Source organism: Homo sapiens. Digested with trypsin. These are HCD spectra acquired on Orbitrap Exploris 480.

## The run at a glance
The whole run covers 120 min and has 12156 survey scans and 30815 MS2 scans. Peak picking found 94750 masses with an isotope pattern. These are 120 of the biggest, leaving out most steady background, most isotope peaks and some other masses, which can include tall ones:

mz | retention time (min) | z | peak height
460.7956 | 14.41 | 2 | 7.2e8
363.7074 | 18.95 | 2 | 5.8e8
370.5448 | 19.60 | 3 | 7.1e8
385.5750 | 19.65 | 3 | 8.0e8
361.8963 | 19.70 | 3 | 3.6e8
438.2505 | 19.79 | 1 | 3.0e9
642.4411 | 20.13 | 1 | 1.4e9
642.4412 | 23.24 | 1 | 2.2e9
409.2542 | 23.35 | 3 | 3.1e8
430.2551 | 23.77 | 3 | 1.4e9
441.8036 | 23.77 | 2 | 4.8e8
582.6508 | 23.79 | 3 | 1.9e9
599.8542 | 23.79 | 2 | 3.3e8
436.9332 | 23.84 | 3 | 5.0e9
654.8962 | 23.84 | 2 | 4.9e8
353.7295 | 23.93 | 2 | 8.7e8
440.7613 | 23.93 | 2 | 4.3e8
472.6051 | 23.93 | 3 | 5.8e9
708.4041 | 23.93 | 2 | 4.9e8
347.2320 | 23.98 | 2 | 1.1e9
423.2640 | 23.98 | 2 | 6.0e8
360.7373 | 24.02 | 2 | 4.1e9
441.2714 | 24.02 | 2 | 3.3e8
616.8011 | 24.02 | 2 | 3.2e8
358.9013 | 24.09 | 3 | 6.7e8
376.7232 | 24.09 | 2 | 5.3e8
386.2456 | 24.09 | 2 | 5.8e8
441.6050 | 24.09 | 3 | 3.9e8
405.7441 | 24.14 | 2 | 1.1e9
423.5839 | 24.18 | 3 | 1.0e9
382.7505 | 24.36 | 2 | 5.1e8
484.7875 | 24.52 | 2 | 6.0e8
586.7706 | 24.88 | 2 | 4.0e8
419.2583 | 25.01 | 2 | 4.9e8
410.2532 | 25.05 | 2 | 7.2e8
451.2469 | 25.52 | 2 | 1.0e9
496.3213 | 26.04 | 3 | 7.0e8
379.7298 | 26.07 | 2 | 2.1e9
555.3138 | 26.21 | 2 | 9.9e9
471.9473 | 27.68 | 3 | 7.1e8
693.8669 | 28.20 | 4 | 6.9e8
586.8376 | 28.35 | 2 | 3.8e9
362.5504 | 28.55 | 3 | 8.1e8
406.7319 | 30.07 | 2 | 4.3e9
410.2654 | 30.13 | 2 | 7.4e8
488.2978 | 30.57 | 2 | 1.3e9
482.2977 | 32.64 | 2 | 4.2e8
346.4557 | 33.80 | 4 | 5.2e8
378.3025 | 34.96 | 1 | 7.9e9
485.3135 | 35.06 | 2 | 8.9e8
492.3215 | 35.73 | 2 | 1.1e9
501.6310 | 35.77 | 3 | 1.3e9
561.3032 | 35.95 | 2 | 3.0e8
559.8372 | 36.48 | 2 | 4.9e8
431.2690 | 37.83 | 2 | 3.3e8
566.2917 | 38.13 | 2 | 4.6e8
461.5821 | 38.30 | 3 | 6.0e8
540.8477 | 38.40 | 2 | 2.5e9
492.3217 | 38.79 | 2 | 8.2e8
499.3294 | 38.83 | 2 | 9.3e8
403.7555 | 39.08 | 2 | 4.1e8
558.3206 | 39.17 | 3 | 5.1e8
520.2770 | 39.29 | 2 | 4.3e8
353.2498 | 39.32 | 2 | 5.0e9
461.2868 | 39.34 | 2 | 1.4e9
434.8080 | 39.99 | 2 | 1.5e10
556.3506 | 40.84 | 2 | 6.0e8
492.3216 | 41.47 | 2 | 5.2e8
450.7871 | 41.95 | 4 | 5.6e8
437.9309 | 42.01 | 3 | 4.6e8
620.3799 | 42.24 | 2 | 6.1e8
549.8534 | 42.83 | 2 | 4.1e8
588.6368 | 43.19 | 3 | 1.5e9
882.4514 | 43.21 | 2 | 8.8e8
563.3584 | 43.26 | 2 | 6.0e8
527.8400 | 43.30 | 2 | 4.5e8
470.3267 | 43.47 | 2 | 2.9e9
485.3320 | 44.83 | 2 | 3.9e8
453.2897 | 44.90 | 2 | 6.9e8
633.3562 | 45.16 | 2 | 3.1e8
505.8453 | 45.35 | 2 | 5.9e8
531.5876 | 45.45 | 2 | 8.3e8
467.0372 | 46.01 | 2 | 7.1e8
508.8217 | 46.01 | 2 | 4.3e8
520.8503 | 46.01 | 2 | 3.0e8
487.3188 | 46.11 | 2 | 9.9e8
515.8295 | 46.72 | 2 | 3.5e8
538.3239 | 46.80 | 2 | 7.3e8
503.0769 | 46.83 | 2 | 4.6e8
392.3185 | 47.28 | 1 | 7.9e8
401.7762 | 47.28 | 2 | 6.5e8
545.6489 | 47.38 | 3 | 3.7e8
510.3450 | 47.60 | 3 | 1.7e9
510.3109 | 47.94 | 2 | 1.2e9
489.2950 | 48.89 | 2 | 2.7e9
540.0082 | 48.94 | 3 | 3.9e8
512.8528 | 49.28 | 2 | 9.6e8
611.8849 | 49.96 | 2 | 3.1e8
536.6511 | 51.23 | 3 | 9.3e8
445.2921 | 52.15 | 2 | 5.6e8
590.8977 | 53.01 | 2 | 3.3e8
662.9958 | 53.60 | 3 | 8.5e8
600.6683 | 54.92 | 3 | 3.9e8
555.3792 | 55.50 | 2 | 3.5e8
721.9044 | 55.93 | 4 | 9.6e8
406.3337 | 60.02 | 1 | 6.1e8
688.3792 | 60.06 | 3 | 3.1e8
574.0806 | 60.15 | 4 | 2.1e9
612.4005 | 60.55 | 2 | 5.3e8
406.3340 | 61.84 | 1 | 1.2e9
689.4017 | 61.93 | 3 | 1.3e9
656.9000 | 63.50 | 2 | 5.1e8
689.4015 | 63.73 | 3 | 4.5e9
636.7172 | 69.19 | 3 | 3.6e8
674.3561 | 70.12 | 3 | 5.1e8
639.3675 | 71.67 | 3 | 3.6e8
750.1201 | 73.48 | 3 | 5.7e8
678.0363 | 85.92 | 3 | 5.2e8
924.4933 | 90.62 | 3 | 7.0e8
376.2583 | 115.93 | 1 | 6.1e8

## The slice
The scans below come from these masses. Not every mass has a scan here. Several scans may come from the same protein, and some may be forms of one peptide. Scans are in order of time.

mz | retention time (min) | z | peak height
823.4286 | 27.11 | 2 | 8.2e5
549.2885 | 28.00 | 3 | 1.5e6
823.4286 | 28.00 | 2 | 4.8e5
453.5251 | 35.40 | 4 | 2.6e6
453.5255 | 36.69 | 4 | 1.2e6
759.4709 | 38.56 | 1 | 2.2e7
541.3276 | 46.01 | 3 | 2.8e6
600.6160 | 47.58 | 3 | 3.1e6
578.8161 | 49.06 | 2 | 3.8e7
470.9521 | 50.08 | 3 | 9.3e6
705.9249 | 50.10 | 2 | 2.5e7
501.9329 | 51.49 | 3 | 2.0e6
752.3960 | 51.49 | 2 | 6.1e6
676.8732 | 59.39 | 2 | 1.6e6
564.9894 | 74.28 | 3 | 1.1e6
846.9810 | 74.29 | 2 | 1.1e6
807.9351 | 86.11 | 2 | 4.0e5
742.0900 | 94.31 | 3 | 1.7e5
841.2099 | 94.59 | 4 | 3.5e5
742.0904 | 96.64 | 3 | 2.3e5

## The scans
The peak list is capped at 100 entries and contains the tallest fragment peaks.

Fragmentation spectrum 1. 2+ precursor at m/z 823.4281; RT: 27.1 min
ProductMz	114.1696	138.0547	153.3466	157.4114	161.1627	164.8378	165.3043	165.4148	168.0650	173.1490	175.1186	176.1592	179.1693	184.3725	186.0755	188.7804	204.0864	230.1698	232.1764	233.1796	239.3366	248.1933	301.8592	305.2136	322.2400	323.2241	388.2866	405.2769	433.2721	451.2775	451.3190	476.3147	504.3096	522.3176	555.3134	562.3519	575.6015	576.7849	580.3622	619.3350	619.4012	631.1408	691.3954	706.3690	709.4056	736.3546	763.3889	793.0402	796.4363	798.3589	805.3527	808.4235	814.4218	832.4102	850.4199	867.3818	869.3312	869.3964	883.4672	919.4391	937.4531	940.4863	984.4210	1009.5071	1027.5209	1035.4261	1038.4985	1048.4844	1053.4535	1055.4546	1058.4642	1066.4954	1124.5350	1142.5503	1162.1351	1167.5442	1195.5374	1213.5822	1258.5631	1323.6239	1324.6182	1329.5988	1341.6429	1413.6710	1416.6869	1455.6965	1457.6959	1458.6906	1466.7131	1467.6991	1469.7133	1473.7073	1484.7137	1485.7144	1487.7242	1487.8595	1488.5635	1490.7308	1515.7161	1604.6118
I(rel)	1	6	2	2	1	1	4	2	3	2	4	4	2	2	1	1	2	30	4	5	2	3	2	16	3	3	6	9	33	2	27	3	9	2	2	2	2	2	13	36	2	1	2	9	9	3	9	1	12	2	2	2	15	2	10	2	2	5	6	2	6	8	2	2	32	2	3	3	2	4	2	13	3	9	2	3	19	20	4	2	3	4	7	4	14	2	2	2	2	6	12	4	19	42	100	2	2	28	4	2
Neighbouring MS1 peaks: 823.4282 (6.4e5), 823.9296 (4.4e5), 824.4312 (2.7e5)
Peptide call: (tmtpro)-QADSGSSEEK(tmtpro)
Conf.: 99%
Lower-ranked matches: -
Source protein: Osteopontin (SPP1, P10451)
Annotation: {"b3": 619.3350, "b1": 433.2721, "y7": 1027.5209, "y1": 451.3190, "y9": 1213.5822, "b9": 1195.5374, "tag ion": 305.2136, "prec-H2O++": 814.4218, "y2": 580.3622, "b8": 1066.4954, "y4": 796.4363, "b6": 850.4199, "y8": 1142.5503, "b4": 706.3690, "a1": 405.2769, "b2": 504.3096, "y3": 709.4056, "b5": 763.3889, "y6": 940.4863, "b7": 937.4531, "y5": 883.4672, "a2": 476.3147, "a8": 1038.4985, "y8-H2O": 1124.5350, "a9": 1167.5442, "b8-H2O": 1048.4844, "b7-H2O": 919.4391, "y7-H2O": 1009.5071, "y2-H2O": 562.3519, "b6-H2O": 832.4102, "y3-H2O": 691.3954}

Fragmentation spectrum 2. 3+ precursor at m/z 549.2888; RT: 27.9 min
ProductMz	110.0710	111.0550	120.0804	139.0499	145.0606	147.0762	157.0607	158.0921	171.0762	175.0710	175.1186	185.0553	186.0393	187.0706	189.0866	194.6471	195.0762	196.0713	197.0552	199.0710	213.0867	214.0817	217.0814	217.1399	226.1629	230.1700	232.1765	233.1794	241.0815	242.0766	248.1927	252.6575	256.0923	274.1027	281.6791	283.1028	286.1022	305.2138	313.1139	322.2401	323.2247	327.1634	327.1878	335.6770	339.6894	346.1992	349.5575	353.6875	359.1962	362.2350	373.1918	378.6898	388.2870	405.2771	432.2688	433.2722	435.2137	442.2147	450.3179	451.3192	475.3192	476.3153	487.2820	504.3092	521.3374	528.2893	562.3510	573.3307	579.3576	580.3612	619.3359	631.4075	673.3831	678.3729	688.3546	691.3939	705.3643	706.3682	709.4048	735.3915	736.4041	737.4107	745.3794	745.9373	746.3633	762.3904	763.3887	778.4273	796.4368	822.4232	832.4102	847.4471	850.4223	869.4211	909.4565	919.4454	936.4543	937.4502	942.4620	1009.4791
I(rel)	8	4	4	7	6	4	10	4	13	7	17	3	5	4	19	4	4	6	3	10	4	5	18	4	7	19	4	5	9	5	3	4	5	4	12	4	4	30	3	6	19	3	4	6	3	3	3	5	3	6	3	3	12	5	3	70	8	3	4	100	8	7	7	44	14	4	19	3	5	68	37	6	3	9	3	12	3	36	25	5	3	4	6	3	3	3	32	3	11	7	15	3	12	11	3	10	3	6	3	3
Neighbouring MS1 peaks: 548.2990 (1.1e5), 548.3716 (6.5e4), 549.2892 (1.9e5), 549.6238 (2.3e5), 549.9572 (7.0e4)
Same neutral mass as scan 1, in a different charge state. Shared peaks include that scan's b4, b5, b6, b7, y1, y2, y3 and y4.
Peptide call: (tmtpro)-QADSGSSEEK(tmtpro)
Conf.: 99%
Lower-ranked matches: -
Source protein: Osteopontin (SPP1, P10451)
Annotation: {"y1": 451.3192, "b1": 433.2722, "y2": 580.3612, "b2": 504.3092, "b3": 619.3359, "b4": 706.3682, "b5": 763.3887, "tag ion": 305.2138, "y3": 709.4048, "int(SE-CO)": 189.0866, "y2-H2O": 562.3510, "int(SE)": 217.0814, "b6-H2O": 832.4102, "y2-H2O++": 281.6791, "b6": 850.4223, "y3-H2O": 691.3939, "y4": 796.4368, "b7-H2O": 919.4454, "int(SS-H2O)": 157.0607, "int(SE-H2O)": 199.0710, "a4": 678.3729, "a2": 476.3153, "int(SS)": 175.0710, "a6": 822.4232, "y1++": 226.1629, "b2-NH3": 487.2820, "b5-H2O": 745.3794, "b7": 937.4502, "int(SG)": 145.0606, "a1": 405.2771, "int(ADS-H2O)": 256.0923, "a5": 735.3915, "int(ADS)": 274.1027, "int(AD)": 187.0706, "int(SS-CO)": 147.0762, "b5-NH3": 746.3633, "y4-H2O": 778.4273, "a7": 909.4565, "y3-H2O++": 346.1992, "b4-H2O": 688.3546}

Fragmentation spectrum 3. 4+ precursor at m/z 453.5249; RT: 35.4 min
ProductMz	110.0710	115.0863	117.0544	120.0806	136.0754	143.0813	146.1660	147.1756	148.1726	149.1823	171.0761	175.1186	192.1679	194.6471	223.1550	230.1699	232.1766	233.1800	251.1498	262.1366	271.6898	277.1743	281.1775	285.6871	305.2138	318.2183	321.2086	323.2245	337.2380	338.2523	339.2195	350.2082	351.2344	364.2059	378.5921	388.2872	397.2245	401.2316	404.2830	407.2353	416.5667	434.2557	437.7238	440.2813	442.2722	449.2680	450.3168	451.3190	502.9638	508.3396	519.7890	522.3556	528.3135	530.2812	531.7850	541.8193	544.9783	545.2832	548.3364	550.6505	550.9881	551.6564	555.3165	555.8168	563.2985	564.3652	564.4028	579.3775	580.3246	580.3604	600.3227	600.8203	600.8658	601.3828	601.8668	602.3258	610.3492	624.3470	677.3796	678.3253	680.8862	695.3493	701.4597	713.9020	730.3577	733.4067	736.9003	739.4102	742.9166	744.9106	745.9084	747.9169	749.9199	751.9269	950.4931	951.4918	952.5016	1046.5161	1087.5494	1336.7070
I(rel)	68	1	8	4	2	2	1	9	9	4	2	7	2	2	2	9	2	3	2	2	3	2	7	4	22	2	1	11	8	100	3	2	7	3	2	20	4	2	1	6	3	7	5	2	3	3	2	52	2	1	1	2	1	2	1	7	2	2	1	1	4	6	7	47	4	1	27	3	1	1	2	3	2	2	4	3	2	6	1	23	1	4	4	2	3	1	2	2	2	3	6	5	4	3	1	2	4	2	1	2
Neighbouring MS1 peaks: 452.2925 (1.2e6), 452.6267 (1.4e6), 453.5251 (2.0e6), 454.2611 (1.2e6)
Peptide call: (tmtpro)-EEDK(tmtpro)HLK(tmtpro)
Conf.: 99%
Lower-ranked matches: -
Source protein: Osteopontin (SPP1, P10451)
Annotation: {"imm. H": 110.0710, "y1": 451.3190, "b4++": 555.8168, "y2": 564.4028, "b3": 678.3253, "tag ion": 305.2138, "b1": 434.2557, "y3++": 351.2344, "b5++": 624.3470, "b2": 563.2985, "y3": 701.4597, "b5+++": 416.5667, "prec-NH3++++": 449.2680, "b2-H2O": 545.2832, "y4+++": 378.5921, "int(EDK(tmtpro))": 677.3796, "b6++": 680.8862}

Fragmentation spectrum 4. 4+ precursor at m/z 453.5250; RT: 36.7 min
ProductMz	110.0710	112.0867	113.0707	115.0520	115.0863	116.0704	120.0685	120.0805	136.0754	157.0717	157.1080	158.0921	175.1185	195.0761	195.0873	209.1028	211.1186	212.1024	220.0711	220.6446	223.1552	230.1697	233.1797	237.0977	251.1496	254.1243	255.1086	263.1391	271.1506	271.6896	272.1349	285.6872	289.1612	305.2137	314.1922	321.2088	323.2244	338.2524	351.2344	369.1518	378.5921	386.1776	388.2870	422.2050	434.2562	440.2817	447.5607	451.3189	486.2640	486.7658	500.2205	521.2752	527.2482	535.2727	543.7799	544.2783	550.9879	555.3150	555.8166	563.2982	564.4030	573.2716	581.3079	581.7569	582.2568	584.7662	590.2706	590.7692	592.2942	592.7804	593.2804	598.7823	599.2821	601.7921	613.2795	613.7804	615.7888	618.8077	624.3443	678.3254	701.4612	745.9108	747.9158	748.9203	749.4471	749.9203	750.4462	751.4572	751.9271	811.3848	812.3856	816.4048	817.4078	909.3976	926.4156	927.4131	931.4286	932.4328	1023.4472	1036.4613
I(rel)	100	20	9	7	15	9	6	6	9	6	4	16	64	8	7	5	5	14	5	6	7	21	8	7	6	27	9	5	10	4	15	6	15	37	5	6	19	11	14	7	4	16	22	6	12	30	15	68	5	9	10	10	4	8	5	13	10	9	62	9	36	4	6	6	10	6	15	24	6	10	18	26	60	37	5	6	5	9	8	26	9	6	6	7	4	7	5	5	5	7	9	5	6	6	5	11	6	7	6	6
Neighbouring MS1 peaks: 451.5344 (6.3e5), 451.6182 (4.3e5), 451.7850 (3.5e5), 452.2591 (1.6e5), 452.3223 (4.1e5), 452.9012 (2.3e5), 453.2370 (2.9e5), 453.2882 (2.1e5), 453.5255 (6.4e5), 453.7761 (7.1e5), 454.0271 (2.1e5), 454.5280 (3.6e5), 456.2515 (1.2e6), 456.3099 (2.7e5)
Same precursor as scan 3. Shared peaks include that scan's b3, b4++, b5++, y1, y2, y3, y3++ and y4+++.
Peptide call: (tmtpro)-EEDK(tmtpro)HLK(tmtpro)
Conf.: 99%
Lower-ranked matches: -
Source protein: Osteopontin (SPP1, P10451)
Annotation: {"imm. H": 110.0710, "y1": 451.3189, "b4++": 555.8166, "tag ion": 305.2137, "y2": 564.4030, "b3": 678.3254, "y3++": 351.2344, "b1": 434.2562, "y3": 701.4612, "b2": 563.2982, "b5++": 624.3443, "y4+++": 378.5921}

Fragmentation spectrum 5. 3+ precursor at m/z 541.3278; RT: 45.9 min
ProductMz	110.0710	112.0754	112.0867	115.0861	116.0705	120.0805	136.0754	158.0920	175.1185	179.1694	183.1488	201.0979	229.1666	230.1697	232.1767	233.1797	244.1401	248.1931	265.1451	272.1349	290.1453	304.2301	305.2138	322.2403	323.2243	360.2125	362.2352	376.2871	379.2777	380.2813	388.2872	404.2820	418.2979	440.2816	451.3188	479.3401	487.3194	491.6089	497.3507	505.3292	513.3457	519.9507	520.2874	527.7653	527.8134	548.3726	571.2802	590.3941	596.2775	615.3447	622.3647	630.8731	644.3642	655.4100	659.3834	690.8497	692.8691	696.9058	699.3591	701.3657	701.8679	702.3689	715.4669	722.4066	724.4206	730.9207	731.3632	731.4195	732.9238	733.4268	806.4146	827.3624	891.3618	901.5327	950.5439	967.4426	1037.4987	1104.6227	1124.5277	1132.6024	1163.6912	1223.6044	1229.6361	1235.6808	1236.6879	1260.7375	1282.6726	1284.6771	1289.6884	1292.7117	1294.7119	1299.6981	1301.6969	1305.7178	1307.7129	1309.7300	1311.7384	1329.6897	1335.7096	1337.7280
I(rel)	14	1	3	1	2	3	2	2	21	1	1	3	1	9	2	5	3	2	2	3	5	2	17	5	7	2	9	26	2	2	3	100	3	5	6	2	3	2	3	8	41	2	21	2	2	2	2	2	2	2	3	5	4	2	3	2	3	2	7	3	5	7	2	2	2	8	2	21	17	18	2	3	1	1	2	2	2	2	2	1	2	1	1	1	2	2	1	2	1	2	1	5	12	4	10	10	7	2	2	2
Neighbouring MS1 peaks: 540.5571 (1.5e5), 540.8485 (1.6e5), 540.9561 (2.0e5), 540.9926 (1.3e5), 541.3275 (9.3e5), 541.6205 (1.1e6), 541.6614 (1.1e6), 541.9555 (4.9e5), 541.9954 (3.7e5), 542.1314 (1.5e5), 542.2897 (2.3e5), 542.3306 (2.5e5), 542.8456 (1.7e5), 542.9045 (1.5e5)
Peptide call: (tmtpro)-GPPVSC(cam)IK(tmtpro)R
Conf.: 90%
Lower-ranked matches: -
Source protein: Lactotransferrin (LTF, P02788)
Annotation: {"y1": 175.1185, "tag ion": 305.2138, "b1": 362.2352, "y8++": 630.8731, "y8-NH3++": 622.3647, "imm. R-NH3": 112.0867, "b4": 655.4100, "y1-NH3": 158.0920, "y2-NH3": 590.3941, "y7": 1163.6912, "y8": 1260.7375, "y5-NH3": 950.5439}

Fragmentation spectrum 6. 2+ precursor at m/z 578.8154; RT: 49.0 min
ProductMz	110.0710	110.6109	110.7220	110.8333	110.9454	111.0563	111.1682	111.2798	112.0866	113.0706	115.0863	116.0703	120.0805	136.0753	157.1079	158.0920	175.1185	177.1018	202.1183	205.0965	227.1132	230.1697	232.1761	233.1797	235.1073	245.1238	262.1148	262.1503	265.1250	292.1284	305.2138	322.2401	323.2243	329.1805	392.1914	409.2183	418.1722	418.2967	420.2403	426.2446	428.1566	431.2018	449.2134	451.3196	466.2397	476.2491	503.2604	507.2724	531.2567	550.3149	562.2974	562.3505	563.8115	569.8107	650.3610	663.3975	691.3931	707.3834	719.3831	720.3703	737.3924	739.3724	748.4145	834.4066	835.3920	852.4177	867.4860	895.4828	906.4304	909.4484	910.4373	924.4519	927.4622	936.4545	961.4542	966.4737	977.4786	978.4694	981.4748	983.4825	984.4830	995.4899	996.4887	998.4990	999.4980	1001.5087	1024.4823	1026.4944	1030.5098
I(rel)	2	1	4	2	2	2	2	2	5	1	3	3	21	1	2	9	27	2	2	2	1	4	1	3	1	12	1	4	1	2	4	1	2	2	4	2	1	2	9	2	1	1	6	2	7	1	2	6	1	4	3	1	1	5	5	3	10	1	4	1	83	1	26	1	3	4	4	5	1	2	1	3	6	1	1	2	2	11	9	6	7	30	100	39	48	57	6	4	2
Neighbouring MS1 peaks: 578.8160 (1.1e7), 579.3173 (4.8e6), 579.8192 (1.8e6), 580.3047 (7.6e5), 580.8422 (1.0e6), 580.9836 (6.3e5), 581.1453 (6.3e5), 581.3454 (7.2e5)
Peptide call: (tmtpro)-DSAIGFSR
Conf.: 99%
Lower-ranked matches: -
Source protein: Lactotransferrin (LTF, P02788)
Annotation: {"y7": 737.3924, "y1": 175.1185, "b5": 748.4145, "imm. F": 120.0805, "y2-NH3": 245.1238, "b4": 691.3931, "b1": 420.2403, "y1-NH3": 158.0920, "y4": 466.2397, "b2": 507.2724, "y4-NH3": 449.2134, "b6": 895.4828, "prec-H2O++": 569.8107, "imm. R-NH3": 112.0866, "y6": 650.3610, "a6": 867.4860, "a3": 550.3149, "y2": 262.1503, "y3-NH3": 392.1914, "y7-H2O": 719.3831, "tag ion": 305.2138, "a4": 663.3975, "y5-NH3": 562.2974, "y3": 409.2183, "y1-H2O": 157.1079, "int(GFS)": 292.1284, "int(SAIG)": 329.1805, "y7-NH3": 720.3703}

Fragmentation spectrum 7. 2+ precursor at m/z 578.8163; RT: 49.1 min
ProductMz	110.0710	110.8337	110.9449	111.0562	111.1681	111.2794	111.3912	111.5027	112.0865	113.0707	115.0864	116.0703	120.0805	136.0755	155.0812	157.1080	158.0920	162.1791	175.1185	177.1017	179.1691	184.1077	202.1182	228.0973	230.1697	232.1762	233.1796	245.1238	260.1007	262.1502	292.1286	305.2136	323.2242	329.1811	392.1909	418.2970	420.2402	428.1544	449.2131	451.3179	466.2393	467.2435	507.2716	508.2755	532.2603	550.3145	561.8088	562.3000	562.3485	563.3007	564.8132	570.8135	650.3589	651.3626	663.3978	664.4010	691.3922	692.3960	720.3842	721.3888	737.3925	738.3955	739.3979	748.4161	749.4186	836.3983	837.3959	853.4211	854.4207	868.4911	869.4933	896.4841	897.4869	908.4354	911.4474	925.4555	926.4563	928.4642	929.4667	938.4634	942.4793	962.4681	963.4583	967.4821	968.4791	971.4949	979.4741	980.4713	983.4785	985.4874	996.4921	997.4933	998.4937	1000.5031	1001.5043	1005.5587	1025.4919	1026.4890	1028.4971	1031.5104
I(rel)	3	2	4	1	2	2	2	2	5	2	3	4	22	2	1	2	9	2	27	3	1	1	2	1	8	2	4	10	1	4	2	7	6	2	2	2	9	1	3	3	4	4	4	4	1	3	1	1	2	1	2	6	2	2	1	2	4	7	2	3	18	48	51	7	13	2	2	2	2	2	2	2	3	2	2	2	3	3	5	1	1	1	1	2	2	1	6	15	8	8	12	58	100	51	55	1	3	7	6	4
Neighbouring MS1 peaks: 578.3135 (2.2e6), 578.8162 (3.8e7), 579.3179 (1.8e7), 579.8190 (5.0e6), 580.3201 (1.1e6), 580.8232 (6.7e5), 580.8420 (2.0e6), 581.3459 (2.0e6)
Same precursor as scan 6 and at about the same time. The peaks in common include scan 6's b2, b4, b5, y1, y2, y4, y6 and y7.
Peptide call: (tmtpro)-DSAIGFSR
Conf.: 99%
Lower-ranked matches: -
Source protein: Lactotransferrin (LTF, P02788)
Annotation: {"y1": 175.1185, "imm. F": 120.0805, "y7": 737.3925, "y2-NH3": 245.1238, "y1-NH3": 158.0920, "b1": 420.2402, "tag ion": 305.2136, "b5": 748.4161, "imm. R-NH3": 112.0865, "y2": 262.1502, "b4": 691.3922, "b2": 507.2716, "y4": 466.2393, "y4-NH3": 449.2131, "a3": 550.3145, "y3-NH3": 392.1909, "y1-H2O": 157.1080, "y6": 650.3589, "a4": 663.3978, "y5-NH3": 562.3000}

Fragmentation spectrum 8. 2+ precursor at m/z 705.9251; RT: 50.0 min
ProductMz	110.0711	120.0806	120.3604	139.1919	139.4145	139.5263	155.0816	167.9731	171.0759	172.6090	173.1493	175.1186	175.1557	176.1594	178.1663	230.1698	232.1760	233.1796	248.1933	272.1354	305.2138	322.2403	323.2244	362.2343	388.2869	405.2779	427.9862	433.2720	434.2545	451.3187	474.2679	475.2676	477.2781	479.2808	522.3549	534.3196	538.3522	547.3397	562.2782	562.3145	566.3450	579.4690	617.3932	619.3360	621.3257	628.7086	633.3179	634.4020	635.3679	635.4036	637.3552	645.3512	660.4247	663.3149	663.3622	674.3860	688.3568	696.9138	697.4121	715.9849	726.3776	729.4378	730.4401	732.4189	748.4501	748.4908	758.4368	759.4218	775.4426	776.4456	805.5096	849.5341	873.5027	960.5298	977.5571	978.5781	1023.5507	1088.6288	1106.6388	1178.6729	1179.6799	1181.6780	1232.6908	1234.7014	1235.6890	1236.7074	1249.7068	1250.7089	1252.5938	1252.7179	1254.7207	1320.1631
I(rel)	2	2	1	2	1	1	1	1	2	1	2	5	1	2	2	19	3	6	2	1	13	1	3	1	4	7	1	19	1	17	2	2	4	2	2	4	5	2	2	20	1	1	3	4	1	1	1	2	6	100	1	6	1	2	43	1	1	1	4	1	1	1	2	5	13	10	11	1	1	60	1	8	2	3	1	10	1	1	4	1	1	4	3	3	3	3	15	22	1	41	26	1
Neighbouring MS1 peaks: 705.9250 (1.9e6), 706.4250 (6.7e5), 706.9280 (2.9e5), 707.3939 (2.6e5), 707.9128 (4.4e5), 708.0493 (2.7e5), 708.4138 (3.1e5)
Peptide call: (tmtpro)-QETLPSK(tmtpro)
Conf.: 99%
Lower-ranked matches: -
Source protein: Osteopontin (SPP1, P10451)
Annotation: {"y3": 635.4036, "b4": 776.4456, "b3": 663.3622, "b2": 562.3145, "b1": 433.2720, "y1": 451.3187, "tag ion": 305.2138, "a4": 748.4501, "b4-H2O": 758.4368, "y6": 978.5781, "y4": 748.4908, "y5": 849.5341, "a1": 405.2779, "b3-H2O": 645.3512, "a3": 635.3679, "y2": 538.3522, "a2": 534.3196, "prec-NH3++": 697.4121, "b6": 960.5298, "y3-H2O": 617.3932, "b5": 873.5027, "b4-NH3": 759.4218, "prec-H2O++": 696.9138}

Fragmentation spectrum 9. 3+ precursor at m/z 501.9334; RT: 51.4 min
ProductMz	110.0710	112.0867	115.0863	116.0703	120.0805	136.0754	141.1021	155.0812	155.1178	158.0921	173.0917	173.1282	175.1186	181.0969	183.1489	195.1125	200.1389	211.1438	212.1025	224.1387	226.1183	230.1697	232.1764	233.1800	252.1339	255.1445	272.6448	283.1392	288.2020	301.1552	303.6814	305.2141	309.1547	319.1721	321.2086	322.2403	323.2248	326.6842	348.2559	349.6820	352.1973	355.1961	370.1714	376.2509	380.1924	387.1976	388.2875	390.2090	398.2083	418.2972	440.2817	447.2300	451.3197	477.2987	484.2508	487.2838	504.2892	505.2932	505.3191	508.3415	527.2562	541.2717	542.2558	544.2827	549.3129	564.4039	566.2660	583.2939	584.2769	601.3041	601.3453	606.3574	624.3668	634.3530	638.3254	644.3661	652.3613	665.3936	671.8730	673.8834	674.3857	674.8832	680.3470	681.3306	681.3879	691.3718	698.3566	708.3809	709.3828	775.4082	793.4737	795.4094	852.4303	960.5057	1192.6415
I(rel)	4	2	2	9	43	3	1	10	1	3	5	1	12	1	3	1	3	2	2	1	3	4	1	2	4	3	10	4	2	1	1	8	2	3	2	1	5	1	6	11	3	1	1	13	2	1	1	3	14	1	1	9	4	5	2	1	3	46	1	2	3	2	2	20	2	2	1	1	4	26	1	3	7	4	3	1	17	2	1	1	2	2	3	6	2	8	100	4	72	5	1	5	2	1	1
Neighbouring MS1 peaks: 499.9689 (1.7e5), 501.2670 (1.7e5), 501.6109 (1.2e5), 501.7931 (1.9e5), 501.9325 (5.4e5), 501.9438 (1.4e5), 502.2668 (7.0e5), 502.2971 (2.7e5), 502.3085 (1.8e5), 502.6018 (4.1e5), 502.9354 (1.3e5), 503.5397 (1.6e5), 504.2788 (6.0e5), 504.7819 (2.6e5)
Peptide call: (tmtpro)-AEFGPPGPGAGSR
Conf.: 99%
Lower-ranked matches: -
Source protein: Aminopeptidase B (RNPEP, Q9H4A4)
Annotation: {"y8": 698.3566, "b4": 709.3828, "b2": 505.2932, "imm. F": 120.0805, "y7": 601.3041, "y6": 544.2827, "b3": 652.3613, "y9++": 398.2083, "b1": 376.2509, "y1": 175.1186, "y8++": 349.6820, "int(GP)": 155.0812, "y6++": 272.6448, "y5": 447.2300, "tag ion": 305.2141, "b4-H2O": 691.3718, "a3": 624.3668, "y8-NH3": 681.3306, "a1": 348.2559, "a2": 477.2987, "y9": 795.4094, "y7-NH3": 584.2769, "int(GPP)": 252.1339, "b3-H2O": 634.3530, "int(GPGA)": 283.1392, "int(PGA)": 226.1183, "y8-H2O": 680.3470, "y6-NH3": 527.2562, "y4": 390.2090, "y3": 319.1721, "y1-NH3": 158.0921, "int(GPG)": 212.1025, "int(PGPGA)": 380.1924, "a4": 681.3879, "y10": 852.4303, "int(GPPG)": 309.1547, "imm. R-NH3": 112.0867, "b2-H2O": 487.2838, "int(PGAGS)": 370.1714, "int(PP)": 195.1125, "y7-H2O": 583.2939, "y7++": 301.1552, "b7": 960.5057}

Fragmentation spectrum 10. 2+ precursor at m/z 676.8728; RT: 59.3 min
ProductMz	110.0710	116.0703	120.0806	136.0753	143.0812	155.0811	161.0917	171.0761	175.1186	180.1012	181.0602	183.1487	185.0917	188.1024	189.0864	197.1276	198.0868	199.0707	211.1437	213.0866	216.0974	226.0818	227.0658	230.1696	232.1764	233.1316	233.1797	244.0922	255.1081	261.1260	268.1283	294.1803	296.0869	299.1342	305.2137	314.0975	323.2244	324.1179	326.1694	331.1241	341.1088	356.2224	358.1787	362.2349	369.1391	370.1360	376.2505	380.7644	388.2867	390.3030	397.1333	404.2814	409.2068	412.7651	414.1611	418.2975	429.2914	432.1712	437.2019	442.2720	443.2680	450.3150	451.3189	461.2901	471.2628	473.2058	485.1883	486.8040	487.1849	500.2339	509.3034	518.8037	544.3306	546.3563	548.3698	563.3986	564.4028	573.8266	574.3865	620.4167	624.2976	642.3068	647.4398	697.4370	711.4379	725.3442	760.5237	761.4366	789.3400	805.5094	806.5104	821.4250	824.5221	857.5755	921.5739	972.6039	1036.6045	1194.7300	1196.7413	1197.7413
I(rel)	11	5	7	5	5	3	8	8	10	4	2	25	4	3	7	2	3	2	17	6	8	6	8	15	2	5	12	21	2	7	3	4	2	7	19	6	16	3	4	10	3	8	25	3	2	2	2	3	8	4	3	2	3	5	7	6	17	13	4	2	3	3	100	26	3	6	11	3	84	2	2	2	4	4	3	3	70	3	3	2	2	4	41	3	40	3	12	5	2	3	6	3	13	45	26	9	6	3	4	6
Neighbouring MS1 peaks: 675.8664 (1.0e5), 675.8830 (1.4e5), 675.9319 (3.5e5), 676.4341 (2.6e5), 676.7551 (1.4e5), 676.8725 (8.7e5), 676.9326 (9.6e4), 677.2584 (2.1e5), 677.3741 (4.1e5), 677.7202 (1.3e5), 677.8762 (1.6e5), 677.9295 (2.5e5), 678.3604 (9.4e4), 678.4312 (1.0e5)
Peptide call: TSQDPLM(ox)IK(tmtpro)
Conf.: 99%
Lower-ranked matches: -
Source protein: Vitamin K-dependent protein Z (PROZ, P22891)
Annotation: {"y1": 451.3189, "y2": 564.4028, "y5-CH4SO": 857.5755, "y3-CH4SO": 647.4398, "y3": 711.4379, "y5": 921.5739, "y5++": 461.2901, "int(PLM(ox))": 358.1787, "tag ion": 305.2137, "y5-CH4SO++": 429.2914, "y4": 824.5221, "b4": 432.1712, "y4-CH4SO": 760.5237, "int(SQD)": 331.1241, "y6-CH4SO": 972.6039, "a2": 161.0917, "b2-H2O": 171.0761, "b2": 189.0864, "b3-H2O": 299.1342, "b4-H2O": 414.1611, "int(DPLM(ox))": 473.2058, "y4-H2O": 806.5104, "y6": 1036.6045, "y4++": 412.7651, "int(DPL)": 326.1694, "b6": 642.3068, "y7-H2O++": 573.8266, "b7-CH4SO": 725.3442, "y6-CH4SO++": 486.8040, "y4-CH4SO++": 380.7644, "int(PLM(ox)I)": 471.2628, "b7": 789.3400, "b6-H2O": 624.2976, "y6++": 518.8037}

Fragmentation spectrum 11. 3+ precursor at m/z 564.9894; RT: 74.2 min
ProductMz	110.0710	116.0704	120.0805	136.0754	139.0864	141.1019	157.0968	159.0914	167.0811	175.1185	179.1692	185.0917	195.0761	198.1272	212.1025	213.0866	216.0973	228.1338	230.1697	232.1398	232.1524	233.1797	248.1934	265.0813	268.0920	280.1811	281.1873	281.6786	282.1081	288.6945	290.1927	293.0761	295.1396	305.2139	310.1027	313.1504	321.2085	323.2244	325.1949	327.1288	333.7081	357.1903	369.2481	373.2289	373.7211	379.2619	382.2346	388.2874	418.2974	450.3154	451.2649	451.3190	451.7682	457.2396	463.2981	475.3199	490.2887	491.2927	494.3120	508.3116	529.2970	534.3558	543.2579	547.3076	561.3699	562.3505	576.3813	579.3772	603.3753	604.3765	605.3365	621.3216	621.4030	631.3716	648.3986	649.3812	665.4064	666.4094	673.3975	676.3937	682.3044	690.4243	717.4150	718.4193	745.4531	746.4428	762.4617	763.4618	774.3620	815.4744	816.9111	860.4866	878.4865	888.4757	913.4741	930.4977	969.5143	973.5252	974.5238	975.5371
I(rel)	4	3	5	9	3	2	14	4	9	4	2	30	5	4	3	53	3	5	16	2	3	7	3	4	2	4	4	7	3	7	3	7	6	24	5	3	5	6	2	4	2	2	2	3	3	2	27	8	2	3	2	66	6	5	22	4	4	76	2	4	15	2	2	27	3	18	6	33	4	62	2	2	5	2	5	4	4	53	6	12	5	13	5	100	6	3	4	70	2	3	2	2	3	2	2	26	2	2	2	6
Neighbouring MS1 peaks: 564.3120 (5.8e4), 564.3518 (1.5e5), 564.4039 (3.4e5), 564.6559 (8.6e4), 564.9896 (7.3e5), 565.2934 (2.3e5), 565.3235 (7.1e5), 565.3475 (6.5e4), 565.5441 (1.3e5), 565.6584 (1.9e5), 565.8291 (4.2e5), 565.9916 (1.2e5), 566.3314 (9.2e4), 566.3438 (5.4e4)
Peptide call: (tmtpro)-WLNPDPSQK(tmtpro)
Conf.: 99%
Lower-ranked matches: -
Source protein: Osteopontin (SPP1, P10451)
Annotation: {"b3": 718.4193, "b1": 491.2927, "y4": 763.4618, "y1": 451.3190, "b2": 604.3765, "int(PD)": 213.0866, "y3": 666.4094, "y2": 579.3772, "int(PS)": 185.0917, "y4++": 382.2346, "b5": 930.4977, "tag ion": 305.2139, "a1": 463.2981, "y2-NH3": 562.3505, "int(PS-CO)": 157.0968, "a3": 690.4243, "int(PS-H2O)": 167.0811, "y2-NH3++": 281.6786, "int(PSQ-H2O)": 295.1396, "a2": 576.3813, "y4-H2O": 745.4531, "y6": 975.5371, "int(LN)": 228.1338, "y3-H2O": 648.3986, "y3-NH3": 649.3812, "int(NPD)": 327.1288, "imm. W": 159.0914, "int(PSQ)": 313.1504, "y2-H2O": 561.3699, "int(SQ)": 216.0973, "y4-H2O++": 373.2289, "y4-NH3++": 373.7211, "int(NP)": 212.1025, "y2++": 290.1927, "y5": 878.4865, "b4": 815.4744, "b5-NH3": 913.4741, "y3++": 333.7081, "y3-NH3++": 325.1949}

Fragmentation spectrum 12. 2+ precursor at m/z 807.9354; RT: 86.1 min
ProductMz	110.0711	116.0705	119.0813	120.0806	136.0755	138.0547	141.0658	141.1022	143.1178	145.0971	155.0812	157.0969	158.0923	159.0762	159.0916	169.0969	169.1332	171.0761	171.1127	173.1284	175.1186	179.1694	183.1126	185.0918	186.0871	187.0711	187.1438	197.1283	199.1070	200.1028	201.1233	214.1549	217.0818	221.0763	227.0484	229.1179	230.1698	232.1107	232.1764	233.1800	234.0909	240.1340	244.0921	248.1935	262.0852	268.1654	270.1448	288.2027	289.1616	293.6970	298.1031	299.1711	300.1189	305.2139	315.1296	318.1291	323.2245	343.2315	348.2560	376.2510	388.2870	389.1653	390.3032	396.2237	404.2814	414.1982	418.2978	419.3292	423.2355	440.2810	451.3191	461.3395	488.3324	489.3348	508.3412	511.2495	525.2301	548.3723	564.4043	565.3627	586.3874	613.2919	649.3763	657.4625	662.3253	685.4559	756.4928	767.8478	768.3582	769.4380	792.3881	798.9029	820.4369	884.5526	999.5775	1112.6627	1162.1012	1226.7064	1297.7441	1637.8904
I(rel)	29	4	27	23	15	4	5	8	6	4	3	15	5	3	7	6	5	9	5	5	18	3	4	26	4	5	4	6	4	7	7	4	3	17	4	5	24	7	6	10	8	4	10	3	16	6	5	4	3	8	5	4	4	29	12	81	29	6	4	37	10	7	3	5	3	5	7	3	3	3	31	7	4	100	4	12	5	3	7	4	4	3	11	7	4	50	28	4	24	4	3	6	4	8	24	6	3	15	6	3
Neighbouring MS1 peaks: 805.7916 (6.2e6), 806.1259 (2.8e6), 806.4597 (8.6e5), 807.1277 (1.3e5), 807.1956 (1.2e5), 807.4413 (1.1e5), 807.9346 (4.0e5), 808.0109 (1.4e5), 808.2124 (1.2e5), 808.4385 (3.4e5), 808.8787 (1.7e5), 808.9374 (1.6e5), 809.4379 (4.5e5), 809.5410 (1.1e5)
Peptide call: (tmtpro)-AIPVAQDLNAPSD
Conf.: 99%
Lower-ranked matches: -
Source protein: Osteopontin (SPP1, P10451)
Annotation: {"b2": 489.3348, "y3": 318.1291, "b4": 685.4559, "b1": 376.2510, "tag ion": 305.2139, "b5": 756.4928, "b7": 999.5775, "y2": 221.0763, "b9": 1226.7064, "int(AQD)": 315.1296, "int(PVAQD)": 511.2495, "b6": 884.5526, "y4": 389.1653, "a4": 657.4625, "a2": 461.3395, "b10": 1297.7441, "int(PVA)": 268.1654, "b8": 1112.6627, "int(PVAQ)": 396.2237, "int(VAQD)": 414.1982, "y3-H2O": 300.1189, "a1": 348.2560, "int(VAQ)": 299.1711, "b3": 586.3874}

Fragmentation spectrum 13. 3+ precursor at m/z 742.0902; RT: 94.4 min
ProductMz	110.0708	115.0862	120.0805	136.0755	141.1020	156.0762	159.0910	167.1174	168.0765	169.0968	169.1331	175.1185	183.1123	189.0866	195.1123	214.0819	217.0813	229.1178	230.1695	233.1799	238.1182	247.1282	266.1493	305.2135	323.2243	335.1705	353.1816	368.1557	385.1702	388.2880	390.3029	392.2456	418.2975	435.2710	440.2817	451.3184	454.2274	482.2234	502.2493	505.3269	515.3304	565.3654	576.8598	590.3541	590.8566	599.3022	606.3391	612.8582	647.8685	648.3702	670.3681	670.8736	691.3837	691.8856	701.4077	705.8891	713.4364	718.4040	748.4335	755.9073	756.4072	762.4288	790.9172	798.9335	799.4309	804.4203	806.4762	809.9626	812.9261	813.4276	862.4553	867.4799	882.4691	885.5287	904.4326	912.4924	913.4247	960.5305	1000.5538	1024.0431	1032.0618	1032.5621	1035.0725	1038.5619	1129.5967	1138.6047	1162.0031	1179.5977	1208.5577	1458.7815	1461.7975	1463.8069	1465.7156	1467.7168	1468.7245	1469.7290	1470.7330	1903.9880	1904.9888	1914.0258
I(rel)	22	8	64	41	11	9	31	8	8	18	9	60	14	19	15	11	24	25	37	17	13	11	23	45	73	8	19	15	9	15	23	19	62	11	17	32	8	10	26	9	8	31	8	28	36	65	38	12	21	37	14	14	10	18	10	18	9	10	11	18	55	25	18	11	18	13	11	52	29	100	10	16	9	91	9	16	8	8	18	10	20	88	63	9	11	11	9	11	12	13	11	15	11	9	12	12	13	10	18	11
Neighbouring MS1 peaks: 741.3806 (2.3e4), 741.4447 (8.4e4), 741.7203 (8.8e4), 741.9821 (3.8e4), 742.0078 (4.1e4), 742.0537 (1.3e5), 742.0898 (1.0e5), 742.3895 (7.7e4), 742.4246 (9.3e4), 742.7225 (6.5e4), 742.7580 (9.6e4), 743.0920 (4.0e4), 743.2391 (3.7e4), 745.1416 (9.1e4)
Peptide call: (tmtpro)-SVN(deam)GK(tmtpro)EDAIWNLLR
Conf.: 99%
Lower-ranked matches: -
Source protein: Lactotransferrin (LTF, P02788)
Annotation: {"y7": 885.5287, "y1": 175.1185, "y11++": 809.9626, "tag ion": 305.2135, "b3": 606.3391, "imm. W": 159.0910, "b9++": 762.4288, "b1": 392.2456, "b8++": 705.8891, "y8": 1000.5538, "y12++": 867.4799, "b11++": 912.4924, "b7++ isotope": 670.8736, "b7++": 670.3681, "b6++": 612.8582, "y9": 1129.5967, "y5": 701.4077, "y4": 515.3304}

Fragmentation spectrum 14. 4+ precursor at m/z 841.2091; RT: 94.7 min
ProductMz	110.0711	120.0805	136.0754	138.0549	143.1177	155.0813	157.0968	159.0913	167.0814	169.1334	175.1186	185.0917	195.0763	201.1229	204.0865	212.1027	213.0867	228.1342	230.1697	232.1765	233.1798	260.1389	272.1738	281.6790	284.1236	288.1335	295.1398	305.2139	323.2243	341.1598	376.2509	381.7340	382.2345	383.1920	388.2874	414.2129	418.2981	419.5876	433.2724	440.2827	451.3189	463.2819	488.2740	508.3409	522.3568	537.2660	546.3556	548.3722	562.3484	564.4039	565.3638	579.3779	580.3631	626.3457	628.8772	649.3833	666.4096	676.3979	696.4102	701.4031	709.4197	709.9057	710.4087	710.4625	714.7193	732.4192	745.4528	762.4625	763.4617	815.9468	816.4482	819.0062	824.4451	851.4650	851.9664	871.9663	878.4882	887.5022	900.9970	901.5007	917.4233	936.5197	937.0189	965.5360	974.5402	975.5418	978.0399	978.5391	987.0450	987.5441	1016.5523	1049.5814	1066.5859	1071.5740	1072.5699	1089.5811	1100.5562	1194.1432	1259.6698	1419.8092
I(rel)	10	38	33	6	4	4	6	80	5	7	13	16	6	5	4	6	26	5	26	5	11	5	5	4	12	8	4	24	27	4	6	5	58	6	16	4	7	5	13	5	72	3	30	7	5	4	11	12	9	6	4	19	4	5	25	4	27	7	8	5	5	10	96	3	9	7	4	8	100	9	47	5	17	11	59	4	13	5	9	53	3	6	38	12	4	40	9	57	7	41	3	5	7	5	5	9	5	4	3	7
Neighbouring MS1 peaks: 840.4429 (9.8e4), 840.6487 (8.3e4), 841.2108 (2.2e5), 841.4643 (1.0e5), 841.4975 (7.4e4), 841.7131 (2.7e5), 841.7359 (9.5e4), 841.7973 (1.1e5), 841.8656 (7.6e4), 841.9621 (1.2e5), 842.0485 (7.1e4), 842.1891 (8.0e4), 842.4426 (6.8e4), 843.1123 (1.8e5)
Compared with scan 11, the neutral mass is about 1668.86 Da heavier. Recurring here: scan 11's y1, y2, y3, y4, y4++, y5 and y6.
Peptide call: (tmtpro)-QLYN(deam)K(tmtpro)YPDAVATWLNPDPSQK(tmtpro)
Conf.: 99%
Lower-ranked matches: -
Source protein: Osteopontin (SPP1, P10451)
Annotation: {"y4": 763.4617, "b6++": 710.4087, "imm. W": 159.0913, "y1": 451.3189, "b9++": 851.9664, "y4++": 382.2345, "b12-H2O++": 978.5391, "b10++": 901.5007, "b8++": 816.4482, "b12++": 987.5441, "y6": 975.5418, "b11++": 937.0189, "imm. Y": 136.0754, "y6++": 488.2740, "y3": 666.4096, "int(PD)": 213.0867, "b5++": 628.8772, "tag ion": 305.2139, "y2": 579.3779, "b4": 824.4451, "int(PS)": 185.0917, "y5": 878.4882, "b1": 433.2724, "int(PDA)": 284.1236, "b2": 546.3556, "y7": 1089.5811, "y2-NH3": 562.3484, "int(TW)": 288.1335, "b6": 1419.8092, "int(PDAV)": 383.1920, "int(NP)": 212.1027, "int(PS-CO)": 157.0968, "b3": 709.4197, "int(TW-CO)": 260.1389, "y7-H2O isotope": 1072.5699, "int(PS-H2O)": 167.0814, "int(LN)": 228.1342, "b6-H2O++": 701.4031, "y7-H2O": 1071.5740, "y2-NH3++": 281.6790, "int(WLN)": 414.2129, "b15++": 1194.1432, "y4-H2O": 745.4528, "y3-NH3": 649.3833}

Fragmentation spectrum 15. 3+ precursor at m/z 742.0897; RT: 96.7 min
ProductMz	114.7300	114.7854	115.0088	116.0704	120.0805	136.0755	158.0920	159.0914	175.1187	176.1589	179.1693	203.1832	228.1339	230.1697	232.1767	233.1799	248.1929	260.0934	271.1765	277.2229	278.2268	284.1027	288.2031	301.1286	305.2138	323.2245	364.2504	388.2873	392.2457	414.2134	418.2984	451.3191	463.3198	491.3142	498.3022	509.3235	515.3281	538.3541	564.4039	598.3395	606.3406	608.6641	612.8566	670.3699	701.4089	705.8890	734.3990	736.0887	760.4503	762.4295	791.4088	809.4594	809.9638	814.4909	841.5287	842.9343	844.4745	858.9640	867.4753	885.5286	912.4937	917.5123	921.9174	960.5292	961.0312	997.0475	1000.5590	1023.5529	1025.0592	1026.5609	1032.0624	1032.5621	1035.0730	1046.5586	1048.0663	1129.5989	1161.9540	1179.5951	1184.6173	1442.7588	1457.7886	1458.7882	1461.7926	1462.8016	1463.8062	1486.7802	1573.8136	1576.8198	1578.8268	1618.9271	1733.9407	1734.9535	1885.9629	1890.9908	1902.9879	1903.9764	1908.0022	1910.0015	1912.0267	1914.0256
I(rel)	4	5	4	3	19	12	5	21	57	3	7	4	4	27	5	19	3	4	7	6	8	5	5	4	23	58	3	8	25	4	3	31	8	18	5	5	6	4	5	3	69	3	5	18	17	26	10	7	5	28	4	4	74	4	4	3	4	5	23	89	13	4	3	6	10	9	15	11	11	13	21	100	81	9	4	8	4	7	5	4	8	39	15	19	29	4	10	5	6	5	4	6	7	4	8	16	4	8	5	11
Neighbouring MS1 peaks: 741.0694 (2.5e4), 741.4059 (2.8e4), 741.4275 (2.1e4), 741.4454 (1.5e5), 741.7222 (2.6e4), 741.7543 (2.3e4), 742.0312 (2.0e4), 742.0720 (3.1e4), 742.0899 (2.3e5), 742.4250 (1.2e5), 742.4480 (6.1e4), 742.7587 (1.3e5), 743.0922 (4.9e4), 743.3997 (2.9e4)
Same precursor as scan 13, but 2 min later. Recurring here: that scan's y1, y4, y5, y7, y8, y9, y11++ and y12++.
Peptide call: (tmtpro)-SVN(deam)GK(tmtpro)EDAIWNLLR
Conf.: 99%
Lower-ranked matches: -
Source protein: Lactotransferrin (LTF, P02788)
Annotation: {"y7": 885.5286, "y11++": 809.9638, "b3": 606.3406, "y1": 175.1187, "b9++": 762.4295, "b8++": 705.8890, "b1": 392.2457, "tag ion": 305.2138, "y12++": 867.4753, "imm. W": 159.0914, "b2": 491.3142, "b7++": 670.3699, "y5": 701.4089, "y8": 1000.5590, "b11++": 912.4937, "int(N(deam)GK(tmtpro)E)": 734.3990, "y9": 1129.5989, "a2": 463.3198, "y2-NH3": 271.1765, "prec-H2O+++": 736.0887, "y12 isotope": 1734.9535, "y4": 515.3281, "y1-NH3": 158.0920, "y11": 1618.9271, "b6++": 612.8566, "y4-NH3": 498.3022, "y12-NH3++": 858.9640, "y2": 288.2031, "int(NL)": 228.1339, "y12": 1733.9407, "y6": 814.4909, "int(IWN)": 414.2134, "int(WN)": 301.1286, "a1": 364.2504}

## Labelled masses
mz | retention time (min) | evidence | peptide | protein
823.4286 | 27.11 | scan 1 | (tmtpro)-QADSGSSEEK(tmtpro) | SPP1
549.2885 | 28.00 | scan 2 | (tmtpro)-QADSGSSEEK(tmtpro) | SPP1
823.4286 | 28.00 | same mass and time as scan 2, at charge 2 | (tmtpro)-QADSGSSEEK(tmtpro) | SPP1
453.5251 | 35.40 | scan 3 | (tmtpro)-EEDK(tmtpro)HLK(tmtpro) | SPP1
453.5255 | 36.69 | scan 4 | (tmtpro)-EEDK(tmtpro)HLK(tmtpro) | SPP1
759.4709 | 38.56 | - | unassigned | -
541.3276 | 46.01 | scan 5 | (tmtpro)-GPPVSC(cam)IK(tmtpro)R | LTF
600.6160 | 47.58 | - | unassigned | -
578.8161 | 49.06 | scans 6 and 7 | (tmtpro)-DSAIGFSR | LTF
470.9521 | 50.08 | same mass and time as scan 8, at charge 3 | (tmtpro)-QETLPSK(tmtpro) | SPP1
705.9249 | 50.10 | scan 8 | (tmtpro)-QETLPSK(tmtpro) | SPP1
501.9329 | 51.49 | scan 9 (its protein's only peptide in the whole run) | (tmtpro)-AEFGPPGPGAGSR | RNPEP (rests on one peptide)
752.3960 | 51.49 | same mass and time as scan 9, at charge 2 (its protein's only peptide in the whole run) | (tmtpro)-AEFGPPGPGAGSR | RNPEP (rests on one peptide)
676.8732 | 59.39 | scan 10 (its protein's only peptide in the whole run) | TSQDPLM(ox)IK(tmtpro) | PROZ (rests on one peptide)
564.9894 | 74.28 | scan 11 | (tmtpro)-WLNPDPSQK(tmtpro) | SPP1
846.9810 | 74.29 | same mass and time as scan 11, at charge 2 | (tmtpro)-WLNPDPSQK(tmtpro) | SPP1
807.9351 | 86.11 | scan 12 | (tmtpro)-AIPVAQDLNAPSD | SPP1
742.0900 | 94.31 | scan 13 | (tmtpro)-SVN(deam)GK(tmtpro)EDAIWNLLR | LTF
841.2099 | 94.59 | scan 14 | (tmtpro)-QLYN(deam)K(tmtpro)YPDAVATWLNPDPSQK(tmtpro) | SPP1
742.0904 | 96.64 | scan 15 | (tmtpro)-SVN(deam)GK(tmtpro)EDAIWNLLR | LTF

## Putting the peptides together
- Scans 1, 2, 3, 4, 8, 11, 12 and 14: 6 peptides of Osteopontin (SPP1, P10451). These scans cover residues 21-51, 71-77, 204-216 and 293-299 of its 314 residues.
- Scans 5, 6, 7, 13 and 15: 3 peptides of Lactotransferrin (LTF, P02788). These scans cover residues 50-58, 278-291 and 321-328 of its 710 residues.